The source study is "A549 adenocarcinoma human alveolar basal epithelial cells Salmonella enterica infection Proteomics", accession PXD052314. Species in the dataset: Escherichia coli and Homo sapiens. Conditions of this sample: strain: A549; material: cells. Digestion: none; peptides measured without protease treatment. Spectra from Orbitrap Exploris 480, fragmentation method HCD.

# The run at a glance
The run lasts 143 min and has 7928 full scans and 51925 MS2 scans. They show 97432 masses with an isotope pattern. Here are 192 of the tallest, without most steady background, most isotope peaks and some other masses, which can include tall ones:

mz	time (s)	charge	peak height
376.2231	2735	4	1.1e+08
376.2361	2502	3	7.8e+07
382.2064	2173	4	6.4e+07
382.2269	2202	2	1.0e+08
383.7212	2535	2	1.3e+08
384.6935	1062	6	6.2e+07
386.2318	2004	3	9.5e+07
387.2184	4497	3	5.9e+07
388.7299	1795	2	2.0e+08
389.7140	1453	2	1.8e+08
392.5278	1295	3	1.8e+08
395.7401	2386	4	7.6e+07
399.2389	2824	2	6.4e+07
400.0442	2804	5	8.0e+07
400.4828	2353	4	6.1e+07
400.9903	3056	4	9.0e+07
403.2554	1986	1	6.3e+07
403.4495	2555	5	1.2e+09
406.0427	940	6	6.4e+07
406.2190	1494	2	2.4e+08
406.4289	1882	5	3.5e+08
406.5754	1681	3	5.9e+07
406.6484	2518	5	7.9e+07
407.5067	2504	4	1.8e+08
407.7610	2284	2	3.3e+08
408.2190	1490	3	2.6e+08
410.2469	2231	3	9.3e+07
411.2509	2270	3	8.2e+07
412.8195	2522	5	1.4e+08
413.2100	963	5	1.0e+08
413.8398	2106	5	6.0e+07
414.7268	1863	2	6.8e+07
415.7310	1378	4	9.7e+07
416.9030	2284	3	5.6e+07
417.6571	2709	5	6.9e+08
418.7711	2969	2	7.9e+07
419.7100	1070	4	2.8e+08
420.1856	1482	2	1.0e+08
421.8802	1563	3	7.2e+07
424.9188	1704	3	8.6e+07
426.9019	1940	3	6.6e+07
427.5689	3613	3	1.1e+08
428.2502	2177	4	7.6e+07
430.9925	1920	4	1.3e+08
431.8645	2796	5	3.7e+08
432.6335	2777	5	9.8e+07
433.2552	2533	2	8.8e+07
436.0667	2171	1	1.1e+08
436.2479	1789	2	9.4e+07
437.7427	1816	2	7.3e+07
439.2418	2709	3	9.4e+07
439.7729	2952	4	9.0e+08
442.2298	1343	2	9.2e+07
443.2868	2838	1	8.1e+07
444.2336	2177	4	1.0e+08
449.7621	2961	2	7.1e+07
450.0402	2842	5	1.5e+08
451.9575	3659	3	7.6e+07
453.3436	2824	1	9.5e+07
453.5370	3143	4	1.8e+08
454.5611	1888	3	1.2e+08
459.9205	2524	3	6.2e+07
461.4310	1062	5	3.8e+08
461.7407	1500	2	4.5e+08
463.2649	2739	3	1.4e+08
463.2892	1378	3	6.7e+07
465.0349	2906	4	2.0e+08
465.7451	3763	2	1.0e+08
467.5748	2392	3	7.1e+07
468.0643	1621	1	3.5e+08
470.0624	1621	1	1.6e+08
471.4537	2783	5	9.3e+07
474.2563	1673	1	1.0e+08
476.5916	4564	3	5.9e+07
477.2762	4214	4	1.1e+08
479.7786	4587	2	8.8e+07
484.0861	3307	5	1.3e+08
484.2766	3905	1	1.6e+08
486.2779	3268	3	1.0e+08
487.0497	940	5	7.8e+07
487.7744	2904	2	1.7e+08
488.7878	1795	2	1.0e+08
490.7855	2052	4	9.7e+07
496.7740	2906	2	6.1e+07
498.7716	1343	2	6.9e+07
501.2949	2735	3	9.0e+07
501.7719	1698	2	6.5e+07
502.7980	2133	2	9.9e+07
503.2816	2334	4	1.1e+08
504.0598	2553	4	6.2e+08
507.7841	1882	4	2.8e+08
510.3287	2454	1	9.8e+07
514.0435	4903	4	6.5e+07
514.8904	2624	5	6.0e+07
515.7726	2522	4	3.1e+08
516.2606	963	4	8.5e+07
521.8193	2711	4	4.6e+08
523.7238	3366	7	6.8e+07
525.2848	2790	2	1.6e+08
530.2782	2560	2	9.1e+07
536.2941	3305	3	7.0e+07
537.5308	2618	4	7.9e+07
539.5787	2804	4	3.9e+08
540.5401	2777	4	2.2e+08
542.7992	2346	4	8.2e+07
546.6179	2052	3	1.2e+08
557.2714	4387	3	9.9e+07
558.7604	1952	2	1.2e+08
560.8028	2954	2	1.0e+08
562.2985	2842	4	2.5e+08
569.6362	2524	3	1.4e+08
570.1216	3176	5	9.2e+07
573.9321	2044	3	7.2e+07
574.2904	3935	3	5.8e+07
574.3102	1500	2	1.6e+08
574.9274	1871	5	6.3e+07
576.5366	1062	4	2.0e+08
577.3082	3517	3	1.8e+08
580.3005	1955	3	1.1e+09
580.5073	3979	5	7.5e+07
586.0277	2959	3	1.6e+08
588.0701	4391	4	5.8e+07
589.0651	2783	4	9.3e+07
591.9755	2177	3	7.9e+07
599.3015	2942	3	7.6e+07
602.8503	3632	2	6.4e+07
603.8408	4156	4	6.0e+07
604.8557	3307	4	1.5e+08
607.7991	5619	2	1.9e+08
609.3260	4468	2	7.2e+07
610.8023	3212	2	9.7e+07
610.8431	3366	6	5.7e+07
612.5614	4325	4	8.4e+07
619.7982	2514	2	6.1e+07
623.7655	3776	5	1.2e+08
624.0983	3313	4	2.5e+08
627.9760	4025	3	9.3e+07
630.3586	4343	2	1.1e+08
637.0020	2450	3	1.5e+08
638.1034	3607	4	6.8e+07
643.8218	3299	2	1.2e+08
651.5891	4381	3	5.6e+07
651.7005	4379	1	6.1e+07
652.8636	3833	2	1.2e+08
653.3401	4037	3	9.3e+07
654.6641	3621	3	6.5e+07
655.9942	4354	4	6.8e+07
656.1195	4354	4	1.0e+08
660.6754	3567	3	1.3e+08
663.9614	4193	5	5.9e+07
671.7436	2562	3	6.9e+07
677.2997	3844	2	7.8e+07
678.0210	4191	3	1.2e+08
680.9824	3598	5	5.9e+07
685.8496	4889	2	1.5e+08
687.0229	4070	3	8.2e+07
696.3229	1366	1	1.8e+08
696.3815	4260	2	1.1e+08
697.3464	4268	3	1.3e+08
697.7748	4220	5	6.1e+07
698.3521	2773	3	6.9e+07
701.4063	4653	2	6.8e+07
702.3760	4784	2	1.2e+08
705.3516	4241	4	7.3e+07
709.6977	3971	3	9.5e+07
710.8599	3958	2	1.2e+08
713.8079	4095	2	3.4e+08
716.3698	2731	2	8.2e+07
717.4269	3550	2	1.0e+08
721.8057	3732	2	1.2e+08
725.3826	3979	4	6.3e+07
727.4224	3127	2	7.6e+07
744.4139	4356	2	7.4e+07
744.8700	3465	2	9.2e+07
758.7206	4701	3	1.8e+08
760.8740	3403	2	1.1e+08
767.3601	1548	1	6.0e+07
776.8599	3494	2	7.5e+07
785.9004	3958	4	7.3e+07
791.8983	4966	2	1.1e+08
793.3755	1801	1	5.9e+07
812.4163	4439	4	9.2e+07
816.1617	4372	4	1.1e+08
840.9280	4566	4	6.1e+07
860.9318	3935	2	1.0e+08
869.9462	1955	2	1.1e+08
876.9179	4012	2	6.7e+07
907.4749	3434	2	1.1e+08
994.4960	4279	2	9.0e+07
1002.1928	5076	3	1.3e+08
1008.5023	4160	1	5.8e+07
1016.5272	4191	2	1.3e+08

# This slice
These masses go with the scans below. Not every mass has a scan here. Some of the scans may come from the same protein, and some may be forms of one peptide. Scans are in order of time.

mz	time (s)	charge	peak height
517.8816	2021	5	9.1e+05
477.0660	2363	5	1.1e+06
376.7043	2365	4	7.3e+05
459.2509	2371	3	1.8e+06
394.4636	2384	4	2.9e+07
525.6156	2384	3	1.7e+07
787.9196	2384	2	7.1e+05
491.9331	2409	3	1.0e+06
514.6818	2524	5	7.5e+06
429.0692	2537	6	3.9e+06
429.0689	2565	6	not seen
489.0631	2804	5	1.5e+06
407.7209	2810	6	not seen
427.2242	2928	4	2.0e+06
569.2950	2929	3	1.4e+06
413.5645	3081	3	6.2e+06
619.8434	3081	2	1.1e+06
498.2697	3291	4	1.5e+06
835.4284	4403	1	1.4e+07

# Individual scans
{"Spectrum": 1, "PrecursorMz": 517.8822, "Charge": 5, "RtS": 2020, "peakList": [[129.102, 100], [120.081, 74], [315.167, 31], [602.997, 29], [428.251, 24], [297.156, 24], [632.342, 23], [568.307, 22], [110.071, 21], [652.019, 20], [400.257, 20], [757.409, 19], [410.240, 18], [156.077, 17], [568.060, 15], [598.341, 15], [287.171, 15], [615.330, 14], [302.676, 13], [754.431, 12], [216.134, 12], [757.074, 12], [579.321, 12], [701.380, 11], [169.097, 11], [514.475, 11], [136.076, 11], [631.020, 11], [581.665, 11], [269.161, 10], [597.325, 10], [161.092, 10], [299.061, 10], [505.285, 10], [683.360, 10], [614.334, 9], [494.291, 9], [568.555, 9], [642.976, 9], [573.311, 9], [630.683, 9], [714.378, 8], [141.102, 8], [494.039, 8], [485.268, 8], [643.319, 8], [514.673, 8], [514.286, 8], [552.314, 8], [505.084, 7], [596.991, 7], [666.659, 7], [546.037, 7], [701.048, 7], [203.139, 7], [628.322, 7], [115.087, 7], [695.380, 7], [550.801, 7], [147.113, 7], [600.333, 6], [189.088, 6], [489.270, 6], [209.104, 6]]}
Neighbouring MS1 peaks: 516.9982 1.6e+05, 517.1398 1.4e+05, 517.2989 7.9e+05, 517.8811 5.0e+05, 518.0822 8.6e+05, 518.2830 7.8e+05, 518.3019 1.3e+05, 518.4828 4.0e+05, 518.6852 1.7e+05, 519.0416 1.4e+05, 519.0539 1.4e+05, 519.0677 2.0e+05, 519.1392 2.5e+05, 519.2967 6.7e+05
Potential peptides:
1. TSKPAFFAEKLHQAM(ox)KGVGTRHK [99%]
Peak annotations: immonium H 110.071, immonium F 120.081, y1-H2O 129.102, y1 147.113, a2 161.092, b2 189.088, GVGT internal 315.167, b5 485.268, precursor-CH4SO^5 505.084, precursor-CH4SO^5 13C 505.285, precursor-H2O^5 514.286, precursor-NH3^5 514.475, precursor-NH3^5 13C 514.673, y10++ 550.801, y15+++ 579.321, y5 598.341, y16+++ 602.997, b6-H2O 614.334, b6 632.342, y17+++ 652.019, y12++ 683.360, y18+++ 701.048, y18+++ 13C 701.380, y7 754.431, y20+++ 757.074, y20+++ 13C 757.409

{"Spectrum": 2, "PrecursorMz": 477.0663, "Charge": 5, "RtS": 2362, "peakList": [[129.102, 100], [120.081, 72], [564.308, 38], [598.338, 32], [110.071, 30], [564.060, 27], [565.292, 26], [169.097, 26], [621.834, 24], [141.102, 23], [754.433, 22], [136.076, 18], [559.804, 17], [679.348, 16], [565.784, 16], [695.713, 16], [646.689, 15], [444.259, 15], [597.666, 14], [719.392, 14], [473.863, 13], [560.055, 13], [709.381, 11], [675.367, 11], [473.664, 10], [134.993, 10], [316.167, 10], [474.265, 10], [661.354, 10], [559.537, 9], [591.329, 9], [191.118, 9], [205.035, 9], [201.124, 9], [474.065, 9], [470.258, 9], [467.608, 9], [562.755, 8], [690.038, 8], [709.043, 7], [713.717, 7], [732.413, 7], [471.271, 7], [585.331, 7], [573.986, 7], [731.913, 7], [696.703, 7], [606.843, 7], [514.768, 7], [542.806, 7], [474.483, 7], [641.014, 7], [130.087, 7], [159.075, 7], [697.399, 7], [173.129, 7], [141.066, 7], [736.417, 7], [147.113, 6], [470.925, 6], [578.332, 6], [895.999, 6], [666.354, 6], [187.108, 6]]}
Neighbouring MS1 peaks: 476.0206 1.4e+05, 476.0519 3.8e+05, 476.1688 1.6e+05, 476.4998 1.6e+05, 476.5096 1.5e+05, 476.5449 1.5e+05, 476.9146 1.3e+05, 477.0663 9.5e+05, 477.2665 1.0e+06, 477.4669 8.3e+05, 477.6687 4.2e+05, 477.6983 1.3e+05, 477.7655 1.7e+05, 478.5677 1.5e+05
Relative to scan 1, the neutral mass is about 204.08 Da lighter. Recurring here: scan 1's y1, y5 and y7.
Potential peptides:
1. KPAFFAEKLHQAMKGVGTRHK [99%]
Peak annotations: immonium H 110.071, immonium F 120.081, y1-H2O 129.102, y1-NH3 130.087, y1 147.113, PAF internal 316.167, b4 444.259, precursor-NH3^5 473.664, precursor-NH3^5 13C 473.863, precursor-NH3^5 13C2 474.065, precursor-NH3^5 13C3 474.265, y10++ 542.806, y15+++ 573.986, b10++ 585.331, b5 591.329, y16+++ 597.666, y5 598.338, y11++ 606.843, y17+++ 646.689, y12-H2O++ 666.354, y12++ 675.367, y18+++ 695.713, y19+++ 719.392, y13++ 731.913, y13++ 13C 732.413, y7-H2O 736.417, y7 754.433, y16++ 895.999

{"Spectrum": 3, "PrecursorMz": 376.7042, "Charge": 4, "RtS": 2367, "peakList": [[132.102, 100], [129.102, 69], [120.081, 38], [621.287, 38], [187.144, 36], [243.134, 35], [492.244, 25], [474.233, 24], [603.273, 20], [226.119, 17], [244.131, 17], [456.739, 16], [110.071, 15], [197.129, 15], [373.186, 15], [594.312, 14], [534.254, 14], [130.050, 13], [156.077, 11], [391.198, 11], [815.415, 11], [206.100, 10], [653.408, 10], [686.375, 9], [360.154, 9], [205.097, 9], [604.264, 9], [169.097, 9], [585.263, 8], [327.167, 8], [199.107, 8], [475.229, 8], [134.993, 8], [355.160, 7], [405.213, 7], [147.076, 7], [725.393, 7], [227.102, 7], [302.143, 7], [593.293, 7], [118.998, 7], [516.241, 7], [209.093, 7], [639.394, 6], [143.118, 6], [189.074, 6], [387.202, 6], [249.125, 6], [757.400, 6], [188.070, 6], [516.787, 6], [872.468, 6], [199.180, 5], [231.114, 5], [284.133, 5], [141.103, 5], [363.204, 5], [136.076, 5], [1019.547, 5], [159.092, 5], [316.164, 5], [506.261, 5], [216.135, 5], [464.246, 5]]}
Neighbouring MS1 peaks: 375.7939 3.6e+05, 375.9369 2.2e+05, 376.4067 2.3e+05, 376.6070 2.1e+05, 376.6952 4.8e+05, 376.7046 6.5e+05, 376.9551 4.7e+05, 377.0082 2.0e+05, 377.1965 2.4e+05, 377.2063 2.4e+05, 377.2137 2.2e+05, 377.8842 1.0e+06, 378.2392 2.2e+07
Potential peptides:
1. TSKPAFFAEKLHQ [99%]
Peak annotations: immonium H 110.071, immonium F 120.081, y1-NH3 130.050, y1 147.076, b3++ 159.092, b4-NH3++ 199.107, y2 284.133, y6++ 363.204, y10++ 594.312, y6 725.393, y7 872.468, y8 1019.547

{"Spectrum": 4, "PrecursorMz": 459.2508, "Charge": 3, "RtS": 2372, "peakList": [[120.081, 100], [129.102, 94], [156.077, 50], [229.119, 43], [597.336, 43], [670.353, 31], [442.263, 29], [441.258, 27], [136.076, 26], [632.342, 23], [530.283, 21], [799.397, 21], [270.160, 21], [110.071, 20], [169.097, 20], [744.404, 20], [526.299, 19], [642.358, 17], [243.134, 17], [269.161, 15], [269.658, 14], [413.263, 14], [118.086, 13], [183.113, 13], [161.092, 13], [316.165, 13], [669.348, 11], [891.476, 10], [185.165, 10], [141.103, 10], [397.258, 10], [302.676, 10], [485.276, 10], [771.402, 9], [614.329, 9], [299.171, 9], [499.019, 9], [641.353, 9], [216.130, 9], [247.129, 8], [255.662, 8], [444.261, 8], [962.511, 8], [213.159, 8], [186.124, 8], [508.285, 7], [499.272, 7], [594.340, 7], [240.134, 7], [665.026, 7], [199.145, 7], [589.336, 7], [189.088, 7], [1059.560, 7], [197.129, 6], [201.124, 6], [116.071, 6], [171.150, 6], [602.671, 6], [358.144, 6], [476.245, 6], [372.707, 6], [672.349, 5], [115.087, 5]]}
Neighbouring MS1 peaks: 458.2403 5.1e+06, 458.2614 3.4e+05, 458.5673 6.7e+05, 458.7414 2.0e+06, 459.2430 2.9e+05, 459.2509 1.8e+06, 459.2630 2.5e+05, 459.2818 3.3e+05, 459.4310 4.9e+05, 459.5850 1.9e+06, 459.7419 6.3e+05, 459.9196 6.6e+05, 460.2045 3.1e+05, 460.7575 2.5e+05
Against scan 3, this peptide measures about 128.06 Da lighter. Shifted by that mass, divided by the ion's charge: that scan's y2 to 156.077 (y1 here), y6 to 597.336 (y5 here), y6++ to 299.171 (y5++ here), y7 to 744.404 (y6 here), y8 to 891.476 (y7 here).
Potential peptides:
1. TSKPAFFAEKLH [99%]
Peak annotations: immonium H 110.071, immonium F 120.081, PA-CO internal 141.103, y1 156.077, a2 161.092, PA internal 169.097, b2 189.088, y2 269.161, y5++ 299.171, PAF internal 316.165, y6++ 372.707, y3 397.258, AEKL internal 442.263, KPAF internal 444.261, b5 485.276, y4-H2O 508.285, y4 526.299, y9++ 530.283, y10++ 594.340, y5 597.336, b6-H2O 614.329, b6 632.342, y6 744.404, y7 891.476, y8 962.511, y9 1059.560

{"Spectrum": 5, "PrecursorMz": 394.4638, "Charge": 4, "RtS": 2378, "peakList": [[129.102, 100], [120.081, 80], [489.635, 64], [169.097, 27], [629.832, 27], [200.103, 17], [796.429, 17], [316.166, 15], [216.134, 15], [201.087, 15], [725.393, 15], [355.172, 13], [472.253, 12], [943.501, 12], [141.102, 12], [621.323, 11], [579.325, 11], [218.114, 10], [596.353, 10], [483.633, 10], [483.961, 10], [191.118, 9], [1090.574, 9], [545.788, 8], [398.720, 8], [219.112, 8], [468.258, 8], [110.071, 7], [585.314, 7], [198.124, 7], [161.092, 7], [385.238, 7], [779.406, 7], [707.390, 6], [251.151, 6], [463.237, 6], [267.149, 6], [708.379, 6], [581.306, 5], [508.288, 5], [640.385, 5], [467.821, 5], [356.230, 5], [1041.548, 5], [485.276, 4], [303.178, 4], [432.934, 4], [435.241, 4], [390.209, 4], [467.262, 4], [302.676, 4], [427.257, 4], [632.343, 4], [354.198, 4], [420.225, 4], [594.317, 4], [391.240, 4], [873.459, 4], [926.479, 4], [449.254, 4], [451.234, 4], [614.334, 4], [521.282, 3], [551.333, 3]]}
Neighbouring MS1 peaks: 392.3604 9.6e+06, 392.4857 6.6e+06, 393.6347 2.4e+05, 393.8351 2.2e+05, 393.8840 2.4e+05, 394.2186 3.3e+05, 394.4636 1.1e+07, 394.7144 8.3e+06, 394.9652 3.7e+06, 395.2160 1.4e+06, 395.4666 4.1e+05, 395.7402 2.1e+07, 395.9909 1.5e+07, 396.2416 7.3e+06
Against scan 3, the neutral mass is about 71.04 Da heavier. Moved by the same mass, divided by the ion's charge: scan 3's y1 to 218.114 (y2 here), y2 to 355.172 (y3 here), y6 to 796.429 (y7 here), y6++ to 398.720 (y7++ here), y7 to 943.501 (y8 here).
Potential peptides:
1. TSKPAFFAEKLHQA [99%]
Peak annotations: immonium H 110.071, immonium F 120.081, PA-CO internal 141.102, a2 161.092, PA internal 169.097, AF-CO internal 191.118, SK-H2O internal 198.124, y2-H2O 200.103, y2-NH3 201.087, SK internal 216.134, y2 218.114, AF internal 219.112, LH internal 251.151, PAF internal 316.166, y6-H2O++ 354.198, y3 355.172, b7++ 390.209, y7++ 398.720, y11+++ 420.225, y4-NH3 451.234, PAFF internal 463.237, b5-H2O 467.262, y4 468.258, y8++ 472.253, b5 485.276, EKLH internal 508.288, y9++ 545.788, y5-NH3 579.325, y10++ 581.306, y5 596.353, b6-H2O 614.334, y11-NH3++ 621.323, y11++ 629.832, b6 632.343, y6-H2O 707.390, y6 725.393, b7 779.406, y7 796.429, y8-NH3 926.479, y8 943.501, y9 1090.574

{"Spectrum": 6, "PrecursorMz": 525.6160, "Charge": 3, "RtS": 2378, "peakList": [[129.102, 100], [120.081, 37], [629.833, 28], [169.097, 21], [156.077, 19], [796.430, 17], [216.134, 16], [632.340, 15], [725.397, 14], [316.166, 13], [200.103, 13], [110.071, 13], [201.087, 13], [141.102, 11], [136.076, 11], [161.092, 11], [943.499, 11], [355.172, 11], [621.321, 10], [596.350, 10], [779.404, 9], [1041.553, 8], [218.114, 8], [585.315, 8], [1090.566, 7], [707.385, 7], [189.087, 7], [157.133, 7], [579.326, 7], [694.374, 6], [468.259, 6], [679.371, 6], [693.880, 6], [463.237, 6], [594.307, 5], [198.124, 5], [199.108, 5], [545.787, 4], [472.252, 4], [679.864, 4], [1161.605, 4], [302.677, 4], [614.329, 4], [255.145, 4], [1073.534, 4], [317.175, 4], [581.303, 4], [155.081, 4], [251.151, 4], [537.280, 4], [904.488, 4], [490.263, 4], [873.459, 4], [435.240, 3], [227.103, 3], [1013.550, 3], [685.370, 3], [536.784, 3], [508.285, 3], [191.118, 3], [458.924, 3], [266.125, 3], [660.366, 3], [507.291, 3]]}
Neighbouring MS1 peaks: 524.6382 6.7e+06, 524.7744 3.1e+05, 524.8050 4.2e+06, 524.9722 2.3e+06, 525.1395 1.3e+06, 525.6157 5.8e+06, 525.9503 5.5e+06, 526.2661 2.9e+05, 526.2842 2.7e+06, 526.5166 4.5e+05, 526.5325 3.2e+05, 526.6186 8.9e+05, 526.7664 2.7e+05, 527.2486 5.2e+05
Same neutral mass as scan 5, at another charge and at about the same time. The peaks in common include that scan's y6, y7, y8, y8++, y9, y9++, y10++ and y11++.
Potential peptides:
1. TSKPAFFAEKLHQA [99%]
Peak annotations: immonium H 110.071, immonium F 120.081, PA-CO internal 141.102, a2 161.092, PA internal 169.097, b2 189.087, SK-H2O internal 198.124, b4-NH3++ 199.108, y2-H2O 200.103, y2-NH3 201.087, SK internal 216.134, y2 218.114, LH internal 251.151, HQ internal 266.125, PAF internal 316.166, y3 355.172, PAFF internal 463.237, y4 468.259, y8++ 472.252, EKLH internal 508.285, y9-H2O++ 536.784, y9-NH3++ 537.280, y9++ 545.787, y5-NH3 579.326, y10++ 581.303, y5 596.350, b6-H2O 614.329, y11-NH3++ 621.321, y11++ 629.833, b6 632.340, b12++ 679.371, y12-NH3++ 685.370, y12++ 693.880, y6-H2O 707.385, y6 725.397, b7 779.404, y7 796.430, y8 943.499, y9-NH3 1073.534, y9 1090.566, y10 1161.605

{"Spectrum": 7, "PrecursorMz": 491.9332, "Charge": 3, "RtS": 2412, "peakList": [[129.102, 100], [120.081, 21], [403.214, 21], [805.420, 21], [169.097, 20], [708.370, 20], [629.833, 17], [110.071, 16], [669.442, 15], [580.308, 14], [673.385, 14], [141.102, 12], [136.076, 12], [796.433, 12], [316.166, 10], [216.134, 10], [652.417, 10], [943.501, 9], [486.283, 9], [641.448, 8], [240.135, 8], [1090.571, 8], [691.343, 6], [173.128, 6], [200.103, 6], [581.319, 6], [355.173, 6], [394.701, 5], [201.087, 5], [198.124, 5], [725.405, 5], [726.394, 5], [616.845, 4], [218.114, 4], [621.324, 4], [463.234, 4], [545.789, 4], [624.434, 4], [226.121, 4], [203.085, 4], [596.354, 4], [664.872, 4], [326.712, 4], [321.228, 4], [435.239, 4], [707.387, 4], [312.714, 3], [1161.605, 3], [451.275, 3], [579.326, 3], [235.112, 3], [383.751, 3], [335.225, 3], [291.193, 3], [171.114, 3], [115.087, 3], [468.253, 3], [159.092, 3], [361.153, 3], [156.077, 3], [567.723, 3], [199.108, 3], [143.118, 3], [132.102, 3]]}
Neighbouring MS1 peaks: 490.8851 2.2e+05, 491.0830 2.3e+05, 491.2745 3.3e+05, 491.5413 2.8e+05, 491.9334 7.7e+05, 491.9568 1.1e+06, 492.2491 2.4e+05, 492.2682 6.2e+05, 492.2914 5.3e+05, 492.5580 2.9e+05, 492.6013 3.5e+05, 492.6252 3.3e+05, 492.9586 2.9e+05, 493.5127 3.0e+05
Compared with scan 5, this peptide measures about 101.05 Da lighter. The peaks in common include scan 5's y3, y4, y5, y7, y8, y9, y9++ and y11++.
Potential peptides:
1. SKPAFFAEKLHQA [98%]
Peak annotations: immonium H 110.071, immonium F 120.081, b2-H2O 198.124, b2-NH3 199.108, y2-H2O 200.103, y2-NH3 201.087, b2 216.134, y2 218.114, y4-NH3++ 226.121, PAF internal 316.166, y3 355.173, PAFF internal 463.234, y4 468.253, y9++ 545.789, y5-NH3 579.326, y5 596.354, y11-NH3++ 621.324, y11++ 629.833, y6-H2O 707.387, y6-NH3 708.370, y7 796.433, y8 943.501, y9 1090.571, y10 1161.605

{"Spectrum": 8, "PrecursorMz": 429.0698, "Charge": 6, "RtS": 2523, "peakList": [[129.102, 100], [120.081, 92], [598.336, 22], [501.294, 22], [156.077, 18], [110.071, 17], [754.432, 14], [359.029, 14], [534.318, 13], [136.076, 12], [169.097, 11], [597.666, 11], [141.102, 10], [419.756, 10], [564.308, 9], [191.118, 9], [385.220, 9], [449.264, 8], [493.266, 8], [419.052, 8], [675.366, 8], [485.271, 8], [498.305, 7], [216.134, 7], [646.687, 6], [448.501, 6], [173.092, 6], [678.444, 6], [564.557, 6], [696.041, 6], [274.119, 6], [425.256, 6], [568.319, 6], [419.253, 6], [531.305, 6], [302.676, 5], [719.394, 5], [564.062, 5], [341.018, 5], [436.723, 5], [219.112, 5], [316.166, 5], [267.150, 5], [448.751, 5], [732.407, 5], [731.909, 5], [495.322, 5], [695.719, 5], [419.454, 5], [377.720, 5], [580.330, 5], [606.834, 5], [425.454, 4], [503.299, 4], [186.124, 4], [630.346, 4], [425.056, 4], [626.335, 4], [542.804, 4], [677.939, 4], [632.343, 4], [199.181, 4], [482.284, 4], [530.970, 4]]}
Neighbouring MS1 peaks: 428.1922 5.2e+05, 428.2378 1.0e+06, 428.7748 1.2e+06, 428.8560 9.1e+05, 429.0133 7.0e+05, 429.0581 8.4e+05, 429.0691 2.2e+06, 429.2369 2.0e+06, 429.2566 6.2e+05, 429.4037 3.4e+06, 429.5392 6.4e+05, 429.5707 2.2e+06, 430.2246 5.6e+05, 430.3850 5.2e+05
Relative to scan 1, the neutral mass is about 16.00 Da lighter. The peaks in common include that scan's b5, b6, y5 and y7. Moved by the same mass, divided by the ion's charge: scan 1's y10++ to 542.804, y12++ to 675.366, y16+++ to 597.666, y17+++ to 646.687, y18+++ to 695.719.
Potential peptides:
1. TSKPAFFAEKLHQAMKGVGTRHK [99%]
Peak annotations: immonium H 110.071, immonium F 120.081, y1-H2O 129.102, y2-NH3 267.150, PAF internal 316.166, y7++ 377.720, b5 485.271, y14+++ 530.970, y14+++ 13C 531.305, y10++ 542.804, y5-H2O 580.330, y16+++ 597.666, y5 598.336, y11++ 606.834, b6 632.343, y17+++ 646.687, y12++ 675.366, y18+++ 695.719, y19+++ 719.394, y13++ 731.909, y13++ 13C 732.407, y7 754.432

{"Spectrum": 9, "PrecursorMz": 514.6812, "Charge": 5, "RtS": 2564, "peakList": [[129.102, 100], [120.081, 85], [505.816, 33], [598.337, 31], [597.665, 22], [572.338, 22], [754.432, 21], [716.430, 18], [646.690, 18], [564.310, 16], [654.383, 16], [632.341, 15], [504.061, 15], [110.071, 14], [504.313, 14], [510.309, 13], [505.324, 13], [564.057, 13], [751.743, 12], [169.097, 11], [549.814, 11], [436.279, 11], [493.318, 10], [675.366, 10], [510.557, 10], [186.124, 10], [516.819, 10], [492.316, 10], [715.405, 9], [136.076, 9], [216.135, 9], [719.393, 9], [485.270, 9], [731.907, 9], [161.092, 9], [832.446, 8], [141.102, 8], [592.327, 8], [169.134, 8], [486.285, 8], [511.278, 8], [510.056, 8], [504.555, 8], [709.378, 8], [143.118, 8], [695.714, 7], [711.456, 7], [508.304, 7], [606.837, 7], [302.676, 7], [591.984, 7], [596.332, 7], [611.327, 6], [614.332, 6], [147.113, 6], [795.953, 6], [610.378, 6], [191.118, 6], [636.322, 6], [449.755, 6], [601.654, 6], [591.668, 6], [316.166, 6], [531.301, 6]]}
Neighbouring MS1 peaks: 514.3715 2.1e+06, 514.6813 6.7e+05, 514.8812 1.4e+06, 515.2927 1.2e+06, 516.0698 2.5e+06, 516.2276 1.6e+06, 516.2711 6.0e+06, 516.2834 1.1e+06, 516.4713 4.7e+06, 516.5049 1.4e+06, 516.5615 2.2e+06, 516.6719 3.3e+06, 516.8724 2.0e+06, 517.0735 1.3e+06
Same neutral mass as scan 8, at another charge. The peaks in common include scan 8's y7, y11++, y12++, y13++, y16+++, y17+++, y18+++ and y19+++.
Potential peptides:
1. TSKPAFFAEKLHQAMKGVGTRHK [99%]
Peak annotations: immonium H 110.071, immonium F 120.081, y1-H2O 129.102, y1 147.113, a2 161.092, PAF internal 316.166, b5 485.270, precursor-NH3^5 511.278, y16+++ 597.665, y5 598.337, y11++ 606.837, b6-H2O 614.332, b6 632.341, y17+++ 646.690, y12++ 675.366, y18+++ 695.714, y19+++ 719.393, y13++ 731.907, y20+++ 751.743, y7 754.432, y14++ 795.953, b8-H2O 832.446

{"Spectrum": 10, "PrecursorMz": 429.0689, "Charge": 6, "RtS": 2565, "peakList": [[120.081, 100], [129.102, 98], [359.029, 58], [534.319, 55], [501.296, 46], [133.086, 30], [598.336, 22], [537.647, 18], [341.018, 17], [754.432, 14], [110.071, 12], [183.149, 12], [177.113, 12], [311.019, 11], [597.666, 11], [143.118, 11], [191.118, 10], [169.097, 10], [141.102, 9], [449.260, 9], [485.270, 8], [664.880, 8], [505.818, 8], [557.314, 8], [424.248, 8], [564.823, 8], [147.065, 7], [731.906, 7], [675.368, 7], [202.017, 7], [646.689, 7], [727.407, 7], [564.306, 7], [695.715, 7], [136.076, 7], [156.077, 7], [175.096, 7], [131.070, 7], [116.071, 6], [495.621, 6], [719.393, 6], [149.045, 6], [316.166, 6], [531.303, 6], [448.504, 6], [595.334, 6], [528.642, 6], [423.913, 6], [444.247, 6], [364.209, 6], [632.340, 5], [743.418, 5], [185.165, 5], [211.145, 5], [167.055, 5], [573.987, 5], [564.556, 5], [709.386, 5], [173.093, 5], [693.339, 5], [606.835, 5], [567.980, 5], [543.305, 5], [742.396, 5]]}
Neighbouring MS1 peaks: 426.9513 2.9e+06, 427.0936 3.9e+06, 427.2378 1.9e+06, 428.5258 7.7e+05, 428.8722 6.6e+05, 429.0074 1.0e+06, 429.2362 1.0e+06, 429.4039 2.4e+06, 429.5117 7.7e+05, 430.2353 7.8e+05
Same neutral mass as scan 9, in a different charge state and at about the same time. Shared peaks include scan 9's y7, y11++, y12++, y13++, y16+++, y17+++, y18+++ and y19+++.
Potential peptides:
1. TSKPAFFAEKLHQAMKGVGTRHK [90%]
Peak annotations: immonium H 110.071, immonium F 120.081, y1-H2O 129.102, PAF internal 316.166, b5 485.270, y15+++ 573.987, y16+++ 597.666, y5 598.336, y11++ 606.835, b6 632.340, y17+++ 646.689, y12++ 675.368, y18+++ 695.715, y19+++ 719.393, y13++ 731.906, y7 754.432

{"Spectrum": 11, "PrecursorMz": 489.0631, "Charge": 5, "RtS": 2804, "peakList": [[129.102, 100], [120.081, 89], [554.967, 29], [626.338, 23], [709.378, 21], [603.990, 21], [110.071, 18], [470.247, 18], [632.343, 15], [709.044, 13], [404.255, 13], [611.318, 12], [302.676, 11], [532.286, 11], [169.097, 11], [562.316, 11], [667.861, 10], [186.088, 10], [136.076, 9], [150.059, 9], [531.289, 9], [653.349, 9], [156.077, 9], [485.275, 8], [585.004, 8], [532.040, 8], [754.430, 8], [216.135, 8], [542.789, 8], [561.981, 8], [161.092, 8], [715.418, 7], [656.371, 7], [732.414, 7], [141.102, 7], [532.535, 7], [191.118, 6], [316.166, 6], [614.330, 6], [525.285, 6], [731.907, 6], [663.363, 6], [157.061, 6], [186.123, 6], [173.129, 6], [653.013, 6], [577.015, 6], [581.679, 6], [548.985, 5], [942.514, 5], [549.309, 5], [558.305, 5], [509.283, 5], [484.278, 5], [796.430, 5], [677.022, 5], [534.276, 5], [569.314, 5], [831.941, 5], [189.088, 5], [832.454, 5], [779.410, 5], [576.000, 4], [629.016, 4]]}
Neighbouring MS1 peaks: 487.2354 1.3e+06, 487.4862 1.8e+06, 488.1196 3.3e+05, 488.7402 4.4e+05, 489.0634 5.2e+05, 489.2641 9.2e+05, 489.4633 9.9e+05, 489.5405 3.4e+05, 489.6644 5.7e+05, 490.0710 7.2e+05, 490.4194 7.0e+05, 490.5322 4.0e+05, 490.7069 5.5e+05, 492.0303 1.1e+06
Relative to scan 9, this peptide measures about 128.09 Da lighter. The peaks in common include that scan's b5 and b6. Shifted by that mass, divided by the ion's charge: that scan's y5 to 470.247 (y4 here), y7 to 626.338 (y6 here), y11++ to 542.789 (y10++ here), y12++ to 611.318 (y11++ here), y13++ to 667.861 (y12++ here).
Potential peptides:
1. TSKPAFFAEKLHQAMKGVGTRH [99%]
Peak annotations: immonium H 110.071, immonium F 120.081, PA-CO internal 141.102, y1 156.077, a2 161.092, PA internal 169.097, KG internal 186.123, b2 189.088, SK internal 216.135, PAF internal 316.166, y4 470.247, b5 485.275, y14+++ 531.289, y10-NH3++ 534.276, y10++ 542.789, y15+++ 554.967, y5 569.314, y16+++ 603.990, y11++ 611.318, b6-H2O 614.330, y6 626.338, b6 632.343, y17+++ 653.013, y17+++ 13C 653.349, y12++ 667.861, b19+++ 677.022, y19+++ 709.044, y19+++ 13C 709.378, y13++ 731.907, y13++ 13C 732.414, y7 754.430, b7 779.410, y14++ 796.430, y15++ 831.941

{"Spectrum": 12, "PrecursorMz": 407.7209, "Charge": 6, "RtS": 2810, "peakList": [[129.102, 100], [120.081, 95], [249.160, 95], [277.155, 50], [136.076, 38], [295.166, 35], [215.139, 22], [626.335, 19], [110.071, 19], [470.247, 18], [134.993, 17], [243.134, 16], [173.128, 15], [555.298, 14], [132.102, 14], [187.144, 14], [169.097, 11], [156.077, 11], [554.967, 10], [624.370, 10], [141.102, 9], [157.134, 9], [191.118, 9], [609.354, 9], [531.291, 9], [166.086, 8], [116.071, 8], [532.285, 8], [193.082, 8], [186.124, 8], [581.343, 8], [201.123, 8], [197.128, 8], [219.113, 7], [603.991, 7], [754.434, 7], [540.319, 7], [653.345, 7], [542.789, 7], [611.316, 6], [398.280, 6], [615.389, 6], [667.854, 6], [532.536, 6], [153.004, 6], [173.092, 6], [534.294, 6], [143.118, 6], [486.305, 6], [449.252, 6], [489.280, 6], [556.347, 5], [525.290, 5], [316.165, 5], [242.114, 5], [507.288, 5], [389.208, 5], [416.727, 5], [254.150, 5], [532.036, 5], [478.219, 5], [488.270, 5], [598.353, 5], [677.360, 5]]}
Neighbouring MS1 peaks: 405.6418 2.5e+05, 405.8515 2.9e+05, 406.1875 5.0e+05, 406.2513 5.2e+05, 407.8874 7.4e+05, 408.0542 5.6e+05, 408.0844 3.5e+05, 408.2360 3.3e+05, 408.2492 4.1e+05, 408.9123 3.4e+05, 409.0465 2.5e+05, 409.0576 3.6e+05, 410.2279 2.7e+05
Same neutral mass as scan 11, at another charge and at about the same time. Recurring here: scan 11's y6, y7, y10++, y11++, y12++, y14+++, y15+++ and y16+++.
Potential peptides:
1. TSKPAFFAEKLHQAMKGVGTRH [99%]
Peak annotations: immonium H 110.071, immonium F 120.081, y1 156.077, PAF internal 316.165, y4 470.247, y13+++ 488.270, y14+++ 531.291, y10++ 542.789, y15+++ 554.967, y15+++ 13C 555.298, y16+++ 603.991, y11++ 611.316, y6 626.335, y12++ 667.854, y7 754.434

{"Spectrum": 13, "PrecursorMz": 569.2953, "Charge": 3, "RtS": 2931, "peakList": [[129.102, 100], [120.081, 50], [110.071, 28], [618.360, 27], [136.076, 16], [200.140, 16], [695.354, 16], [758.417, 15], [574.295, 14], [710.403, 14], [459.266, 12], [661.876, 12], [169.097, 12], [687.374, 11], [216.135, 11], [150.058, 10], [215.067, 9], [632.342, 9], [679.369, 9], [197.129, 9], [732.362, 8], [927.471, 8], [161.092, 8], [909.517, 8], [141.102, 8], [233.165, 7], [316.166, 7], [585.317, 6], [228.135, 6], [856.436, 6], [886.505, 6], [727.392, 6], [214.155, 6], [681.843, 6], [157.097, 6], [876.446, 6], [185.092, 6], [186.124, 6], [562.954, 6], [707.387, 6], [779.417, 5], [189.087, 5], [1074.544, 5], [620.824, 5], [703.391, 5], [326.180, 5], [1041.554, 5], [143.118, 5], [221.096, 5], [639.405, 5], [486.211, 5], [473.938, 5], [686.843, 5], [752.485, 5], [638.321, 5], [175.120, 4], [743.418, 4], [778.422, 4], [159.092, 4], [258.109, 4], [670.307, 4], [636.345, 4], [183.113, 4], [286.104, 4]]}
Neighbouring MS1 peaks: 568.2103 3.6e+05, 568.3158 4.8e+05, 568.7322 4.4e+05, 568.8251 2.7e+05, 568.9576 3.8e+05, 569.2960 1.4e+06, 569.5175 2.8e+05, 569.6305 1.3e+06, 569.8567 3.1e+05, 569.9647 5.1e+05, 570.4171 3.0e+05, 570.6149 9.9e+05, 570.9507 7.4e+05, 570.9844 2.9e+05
Compared with scan 6, the neutral mass is about 131.04 Da heavier. The peaks in common include scan 6's b2, b6, b7 and b12++. Moved by the same mass: that scan's y3 to 486.211 (y4 here), y5 to 727.392 (y6 here), y6 to 856.436 (y7 here), y7 to 927.471 (y8 here), y8 to 1074.544 (y9 here).
Potential peptides:
1. TSKPAFFAEKLHQAM [99%]
Peak annotations: immonium H 110.071, immonium F 120.081, y1 150.058, b3++ 159.092, a2 161.092, b2 189.087, y2 221.096, PAF internal 316.166, y4 486.211, b6 632.342, y11-NH3++ 638.321, b12++ 679.369, y12-NH3++ 686.843, y12++ 695.354, y6 727.392, b7 779.417, y7 856.436, y8 927.471, y9 1074.544

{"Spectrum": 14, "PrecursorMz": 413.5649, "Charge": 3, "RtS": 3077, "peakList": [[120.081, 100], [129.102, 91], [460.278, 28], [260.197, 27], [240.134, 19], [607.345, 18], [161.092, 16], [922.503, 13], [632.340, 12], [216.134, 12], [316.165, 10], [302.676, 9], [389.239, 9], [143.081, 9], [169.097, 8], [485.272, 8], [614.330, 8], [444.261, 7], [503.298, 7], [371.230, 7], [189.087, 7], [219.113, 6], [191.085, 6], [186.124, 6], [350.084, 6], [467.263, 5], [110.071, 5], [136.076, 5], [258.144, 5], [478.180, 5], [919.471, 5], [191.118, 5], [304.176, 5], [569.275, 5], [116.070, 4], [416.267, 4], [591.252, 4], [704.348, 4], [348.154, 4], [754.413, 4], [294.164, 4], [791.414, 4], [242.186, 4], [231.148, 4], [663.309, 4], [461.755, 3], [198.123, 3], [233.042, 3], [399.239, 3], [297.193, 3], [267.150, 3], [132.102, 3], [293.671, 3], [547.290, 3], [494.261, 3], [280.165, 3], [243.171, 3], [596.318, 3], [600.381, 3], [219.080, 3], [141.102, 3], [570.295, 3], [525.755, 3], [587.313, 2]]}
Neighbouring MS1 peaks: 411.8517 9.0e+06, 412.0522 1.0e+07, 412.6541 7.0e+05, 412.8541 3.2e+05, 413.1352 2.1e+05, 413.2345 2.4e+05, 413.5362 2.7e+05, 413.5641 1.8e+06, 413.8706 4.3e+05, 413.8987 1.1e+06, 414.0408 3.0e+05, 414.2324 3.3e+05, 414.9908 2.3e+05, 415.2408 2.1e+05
Compared with scan 4, this peptide measures about 137.06 Da lighter. Shared peaks include scan 4's b2, b5 and b6. Shifted by that mass: that scan's y2 to 132.102 (y1 here), y3 to 260.197 (y2 here), y4 to 389.239 (y3 here), y5 to 460.278 (y4 here), y6 to 607.345 (y5 here).
Potential peptides:
1. TSKPAFFAEKL [99%]
Peak annotations: immonium F 120.081, y1 132.102, PA-CO internal 141.102, a2 161.092, PA internal 169.097, b2 189.087, AF-CO internal 191.118, SK-H2O internal 198.123, SK internal 216.134, AF internal 219.113, EK-H2O internal 240.134, y2-H2O 242.186, y2-NH3 243.171, EK internal 258.144, y2 260.197, KPA internal 297.193, y5++ 304.176, PAF internal 316.165, FAE internal 348.154, y3-H2O 371.230, y3 389.239, KPAF internal 444.261, y4 460.278, y8++ 461.755, b5-H2O 467.263, b5 485.272, y5 607.345, b6-H2O 614.330, b6 632.340, PAFFAE internal 663.309, y6 754.413, y8 922.503

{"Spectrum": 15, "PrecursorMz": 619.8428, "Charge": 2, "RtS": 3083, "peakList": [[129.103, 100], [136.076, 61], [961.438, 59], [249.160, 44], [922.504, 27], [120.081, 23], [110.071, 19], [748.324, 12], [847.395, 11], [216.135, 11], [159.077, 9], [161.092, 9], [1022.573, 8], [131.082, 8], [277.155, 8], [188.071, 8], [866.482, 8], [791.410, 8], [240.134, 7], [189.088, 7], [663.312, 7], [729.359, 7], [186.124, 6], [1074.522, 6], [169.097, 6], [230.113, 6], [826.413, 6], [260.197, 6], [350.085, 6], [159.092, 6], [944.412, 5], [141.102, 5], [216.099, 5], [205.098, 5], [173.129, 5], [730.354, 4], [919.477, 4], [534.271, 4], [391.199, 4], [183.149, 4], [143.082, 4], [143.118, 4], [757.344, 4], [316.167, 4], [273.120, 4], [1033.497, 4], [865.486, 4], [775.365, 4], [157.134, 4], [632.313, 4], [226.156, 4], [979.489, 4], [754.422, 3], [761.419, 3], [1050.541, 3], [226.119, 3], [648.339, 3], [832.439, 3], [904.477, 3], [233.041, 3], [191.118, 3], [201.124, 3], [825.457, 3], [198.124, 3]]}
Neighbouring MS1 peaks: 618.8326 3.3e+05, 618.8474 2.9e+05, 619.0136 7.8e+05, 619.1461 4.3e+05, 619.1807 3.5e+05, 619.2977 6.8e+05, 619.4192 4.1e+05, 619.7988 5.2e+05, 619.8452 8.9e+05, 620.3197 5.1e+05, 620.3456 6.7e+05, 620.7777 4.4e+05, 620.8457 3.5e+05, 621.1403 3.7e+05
Same neutral mass as scan 14, in a different charge state and at about the same time. The peaks in common include that scan's b2, y2, y6 and y8.
Potential peptides:
1. TSKPAFFAEKL [90%]
Peak annotations: immonium F 120.081, a2 161.092, b2 189.088, y2 260.197, y6 754.422, y7 825.457, b8-H2O 832.439, y8 922.504, b9 979.489

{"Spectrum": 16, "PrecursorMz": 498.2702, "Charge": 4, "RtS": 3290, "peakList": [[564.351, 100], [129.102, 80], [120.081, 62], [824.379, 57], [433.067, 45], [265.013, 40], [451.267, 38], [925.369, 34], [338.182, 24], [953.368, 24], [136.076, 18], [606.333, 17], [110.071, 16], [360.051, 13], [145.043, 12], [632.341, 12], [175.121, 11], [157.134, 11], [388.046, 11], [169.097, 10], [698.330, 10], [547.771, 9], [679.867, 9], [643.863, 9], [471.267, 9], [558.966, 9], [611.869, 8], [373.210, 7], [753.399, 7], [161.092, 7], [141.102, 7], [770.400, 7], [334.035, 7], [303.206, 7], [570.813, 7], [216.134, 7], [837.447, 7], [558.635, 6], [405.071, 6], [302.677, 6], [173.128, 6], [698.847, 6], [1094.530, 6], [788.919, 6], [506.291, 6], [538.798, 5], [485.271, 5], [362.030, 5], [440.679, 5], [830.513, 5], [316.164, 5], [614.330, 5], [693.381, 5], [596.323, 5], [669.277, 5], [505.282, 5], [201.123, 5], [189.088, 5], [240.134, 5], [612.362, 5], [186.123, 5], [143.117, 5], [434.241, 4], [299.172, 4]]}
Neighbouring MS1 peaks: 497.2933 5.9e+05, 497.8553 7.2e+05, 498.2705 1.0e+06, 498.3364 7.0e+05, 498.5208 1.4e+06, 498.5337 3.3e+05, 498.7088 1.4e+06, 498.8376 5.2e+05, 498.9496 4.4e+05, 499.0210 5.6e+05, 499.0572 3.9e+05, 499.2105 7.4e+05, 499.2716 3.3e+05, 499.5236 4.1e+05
Compared with scan 13, this peptide measures about 284.19 Da heavier. Recurring here: that scan's b2 and b6. Shifted by that mass, divided by the ion's charge: scan 13's y1 to 434.241 (y4 here), y2 to 505.282 (y5 here), y4 to 770.400 (y7 here), y12++ to 837.447 (y15++ here).
Potential peptides:
1. TSKPAFFAEKLHQAMKGV [99%]
Peak annotations: immonium H 110.071, immonium F 120.081, a2 161.092, b2 189.088, b3-H2O 299.172, y3 303.206, PAF internal 316.164, y4 434.241, b5 485.271, y5 505.282, y9++ 506.291, y15+++ 558.635, y15+++ 13C 558.966, y10++ 570.813, y11++ 606.333, b6-H2O 614.330, b6 632.341, y12++ 679.867, y13++ 753.399, y7 770.400, y14++ 788.919, y15++ 837.447

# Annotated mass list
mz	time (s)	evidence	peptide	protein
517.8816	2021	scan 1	TSKPAFFAEKLHQAM(ox)KGVGTRHK	ANXA1
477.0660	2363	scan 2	KPAFFAEKLHQAMKGVGTRHK	ANXA1
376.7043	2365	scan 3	TSKPAFFAEKLHQ	ANXA1
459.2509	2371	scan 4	TSKPAFFAEKLH	ANXA1
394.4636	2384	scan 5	TSKPAFFAEKLHQA	ANXA1
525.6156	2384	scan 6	TSKPAFFAEKLHQA	ANXA1
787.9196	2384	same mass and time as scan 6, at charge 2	TSKPAFFAEKLHQA	ANXA1
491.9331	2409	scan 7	SKPAFFAEKLHQA	ANXA1
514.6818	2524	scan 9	TSKPAFFAEKLHQAMKGVGTRHK	ANXA1
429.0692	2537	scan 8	TSKPAFFAEKLHQAMKGVGTRHK	ANXA1
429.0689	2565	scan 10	TSKPAFFAEKLHQAMKGVGTRHK	ANXA1
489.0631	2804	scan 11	TSKPAFFAEKLHQAMKGVGTRH	ANXA1
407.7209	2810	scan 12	TSKPAFFAEKLHQAMKGVGTRH	ANXA1
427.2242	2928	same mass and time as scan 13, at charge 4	TSKPAFFAEKLHQAM	ANXA1
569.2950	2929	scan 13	TSKPAFFAEKLHQAM	ANXA1
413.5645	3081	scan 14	TSKPAFFAEKL	ANXA1
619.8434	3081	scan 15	TSKPAFFAEKL	ANXA1
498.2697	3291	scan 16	TSKPAFFAEKLHQAMKGV	ANXA1
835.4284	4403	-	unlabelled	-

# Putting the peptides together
- Scans 1, 2, 3, 4, 5, 6, 7, 8, 9, 10, 11, 12, 13, 14, 15 and 16: 10 peptides of Annexin A1 (ANXA1, P04083). These scans cover residues 272-294 of its 346 residues.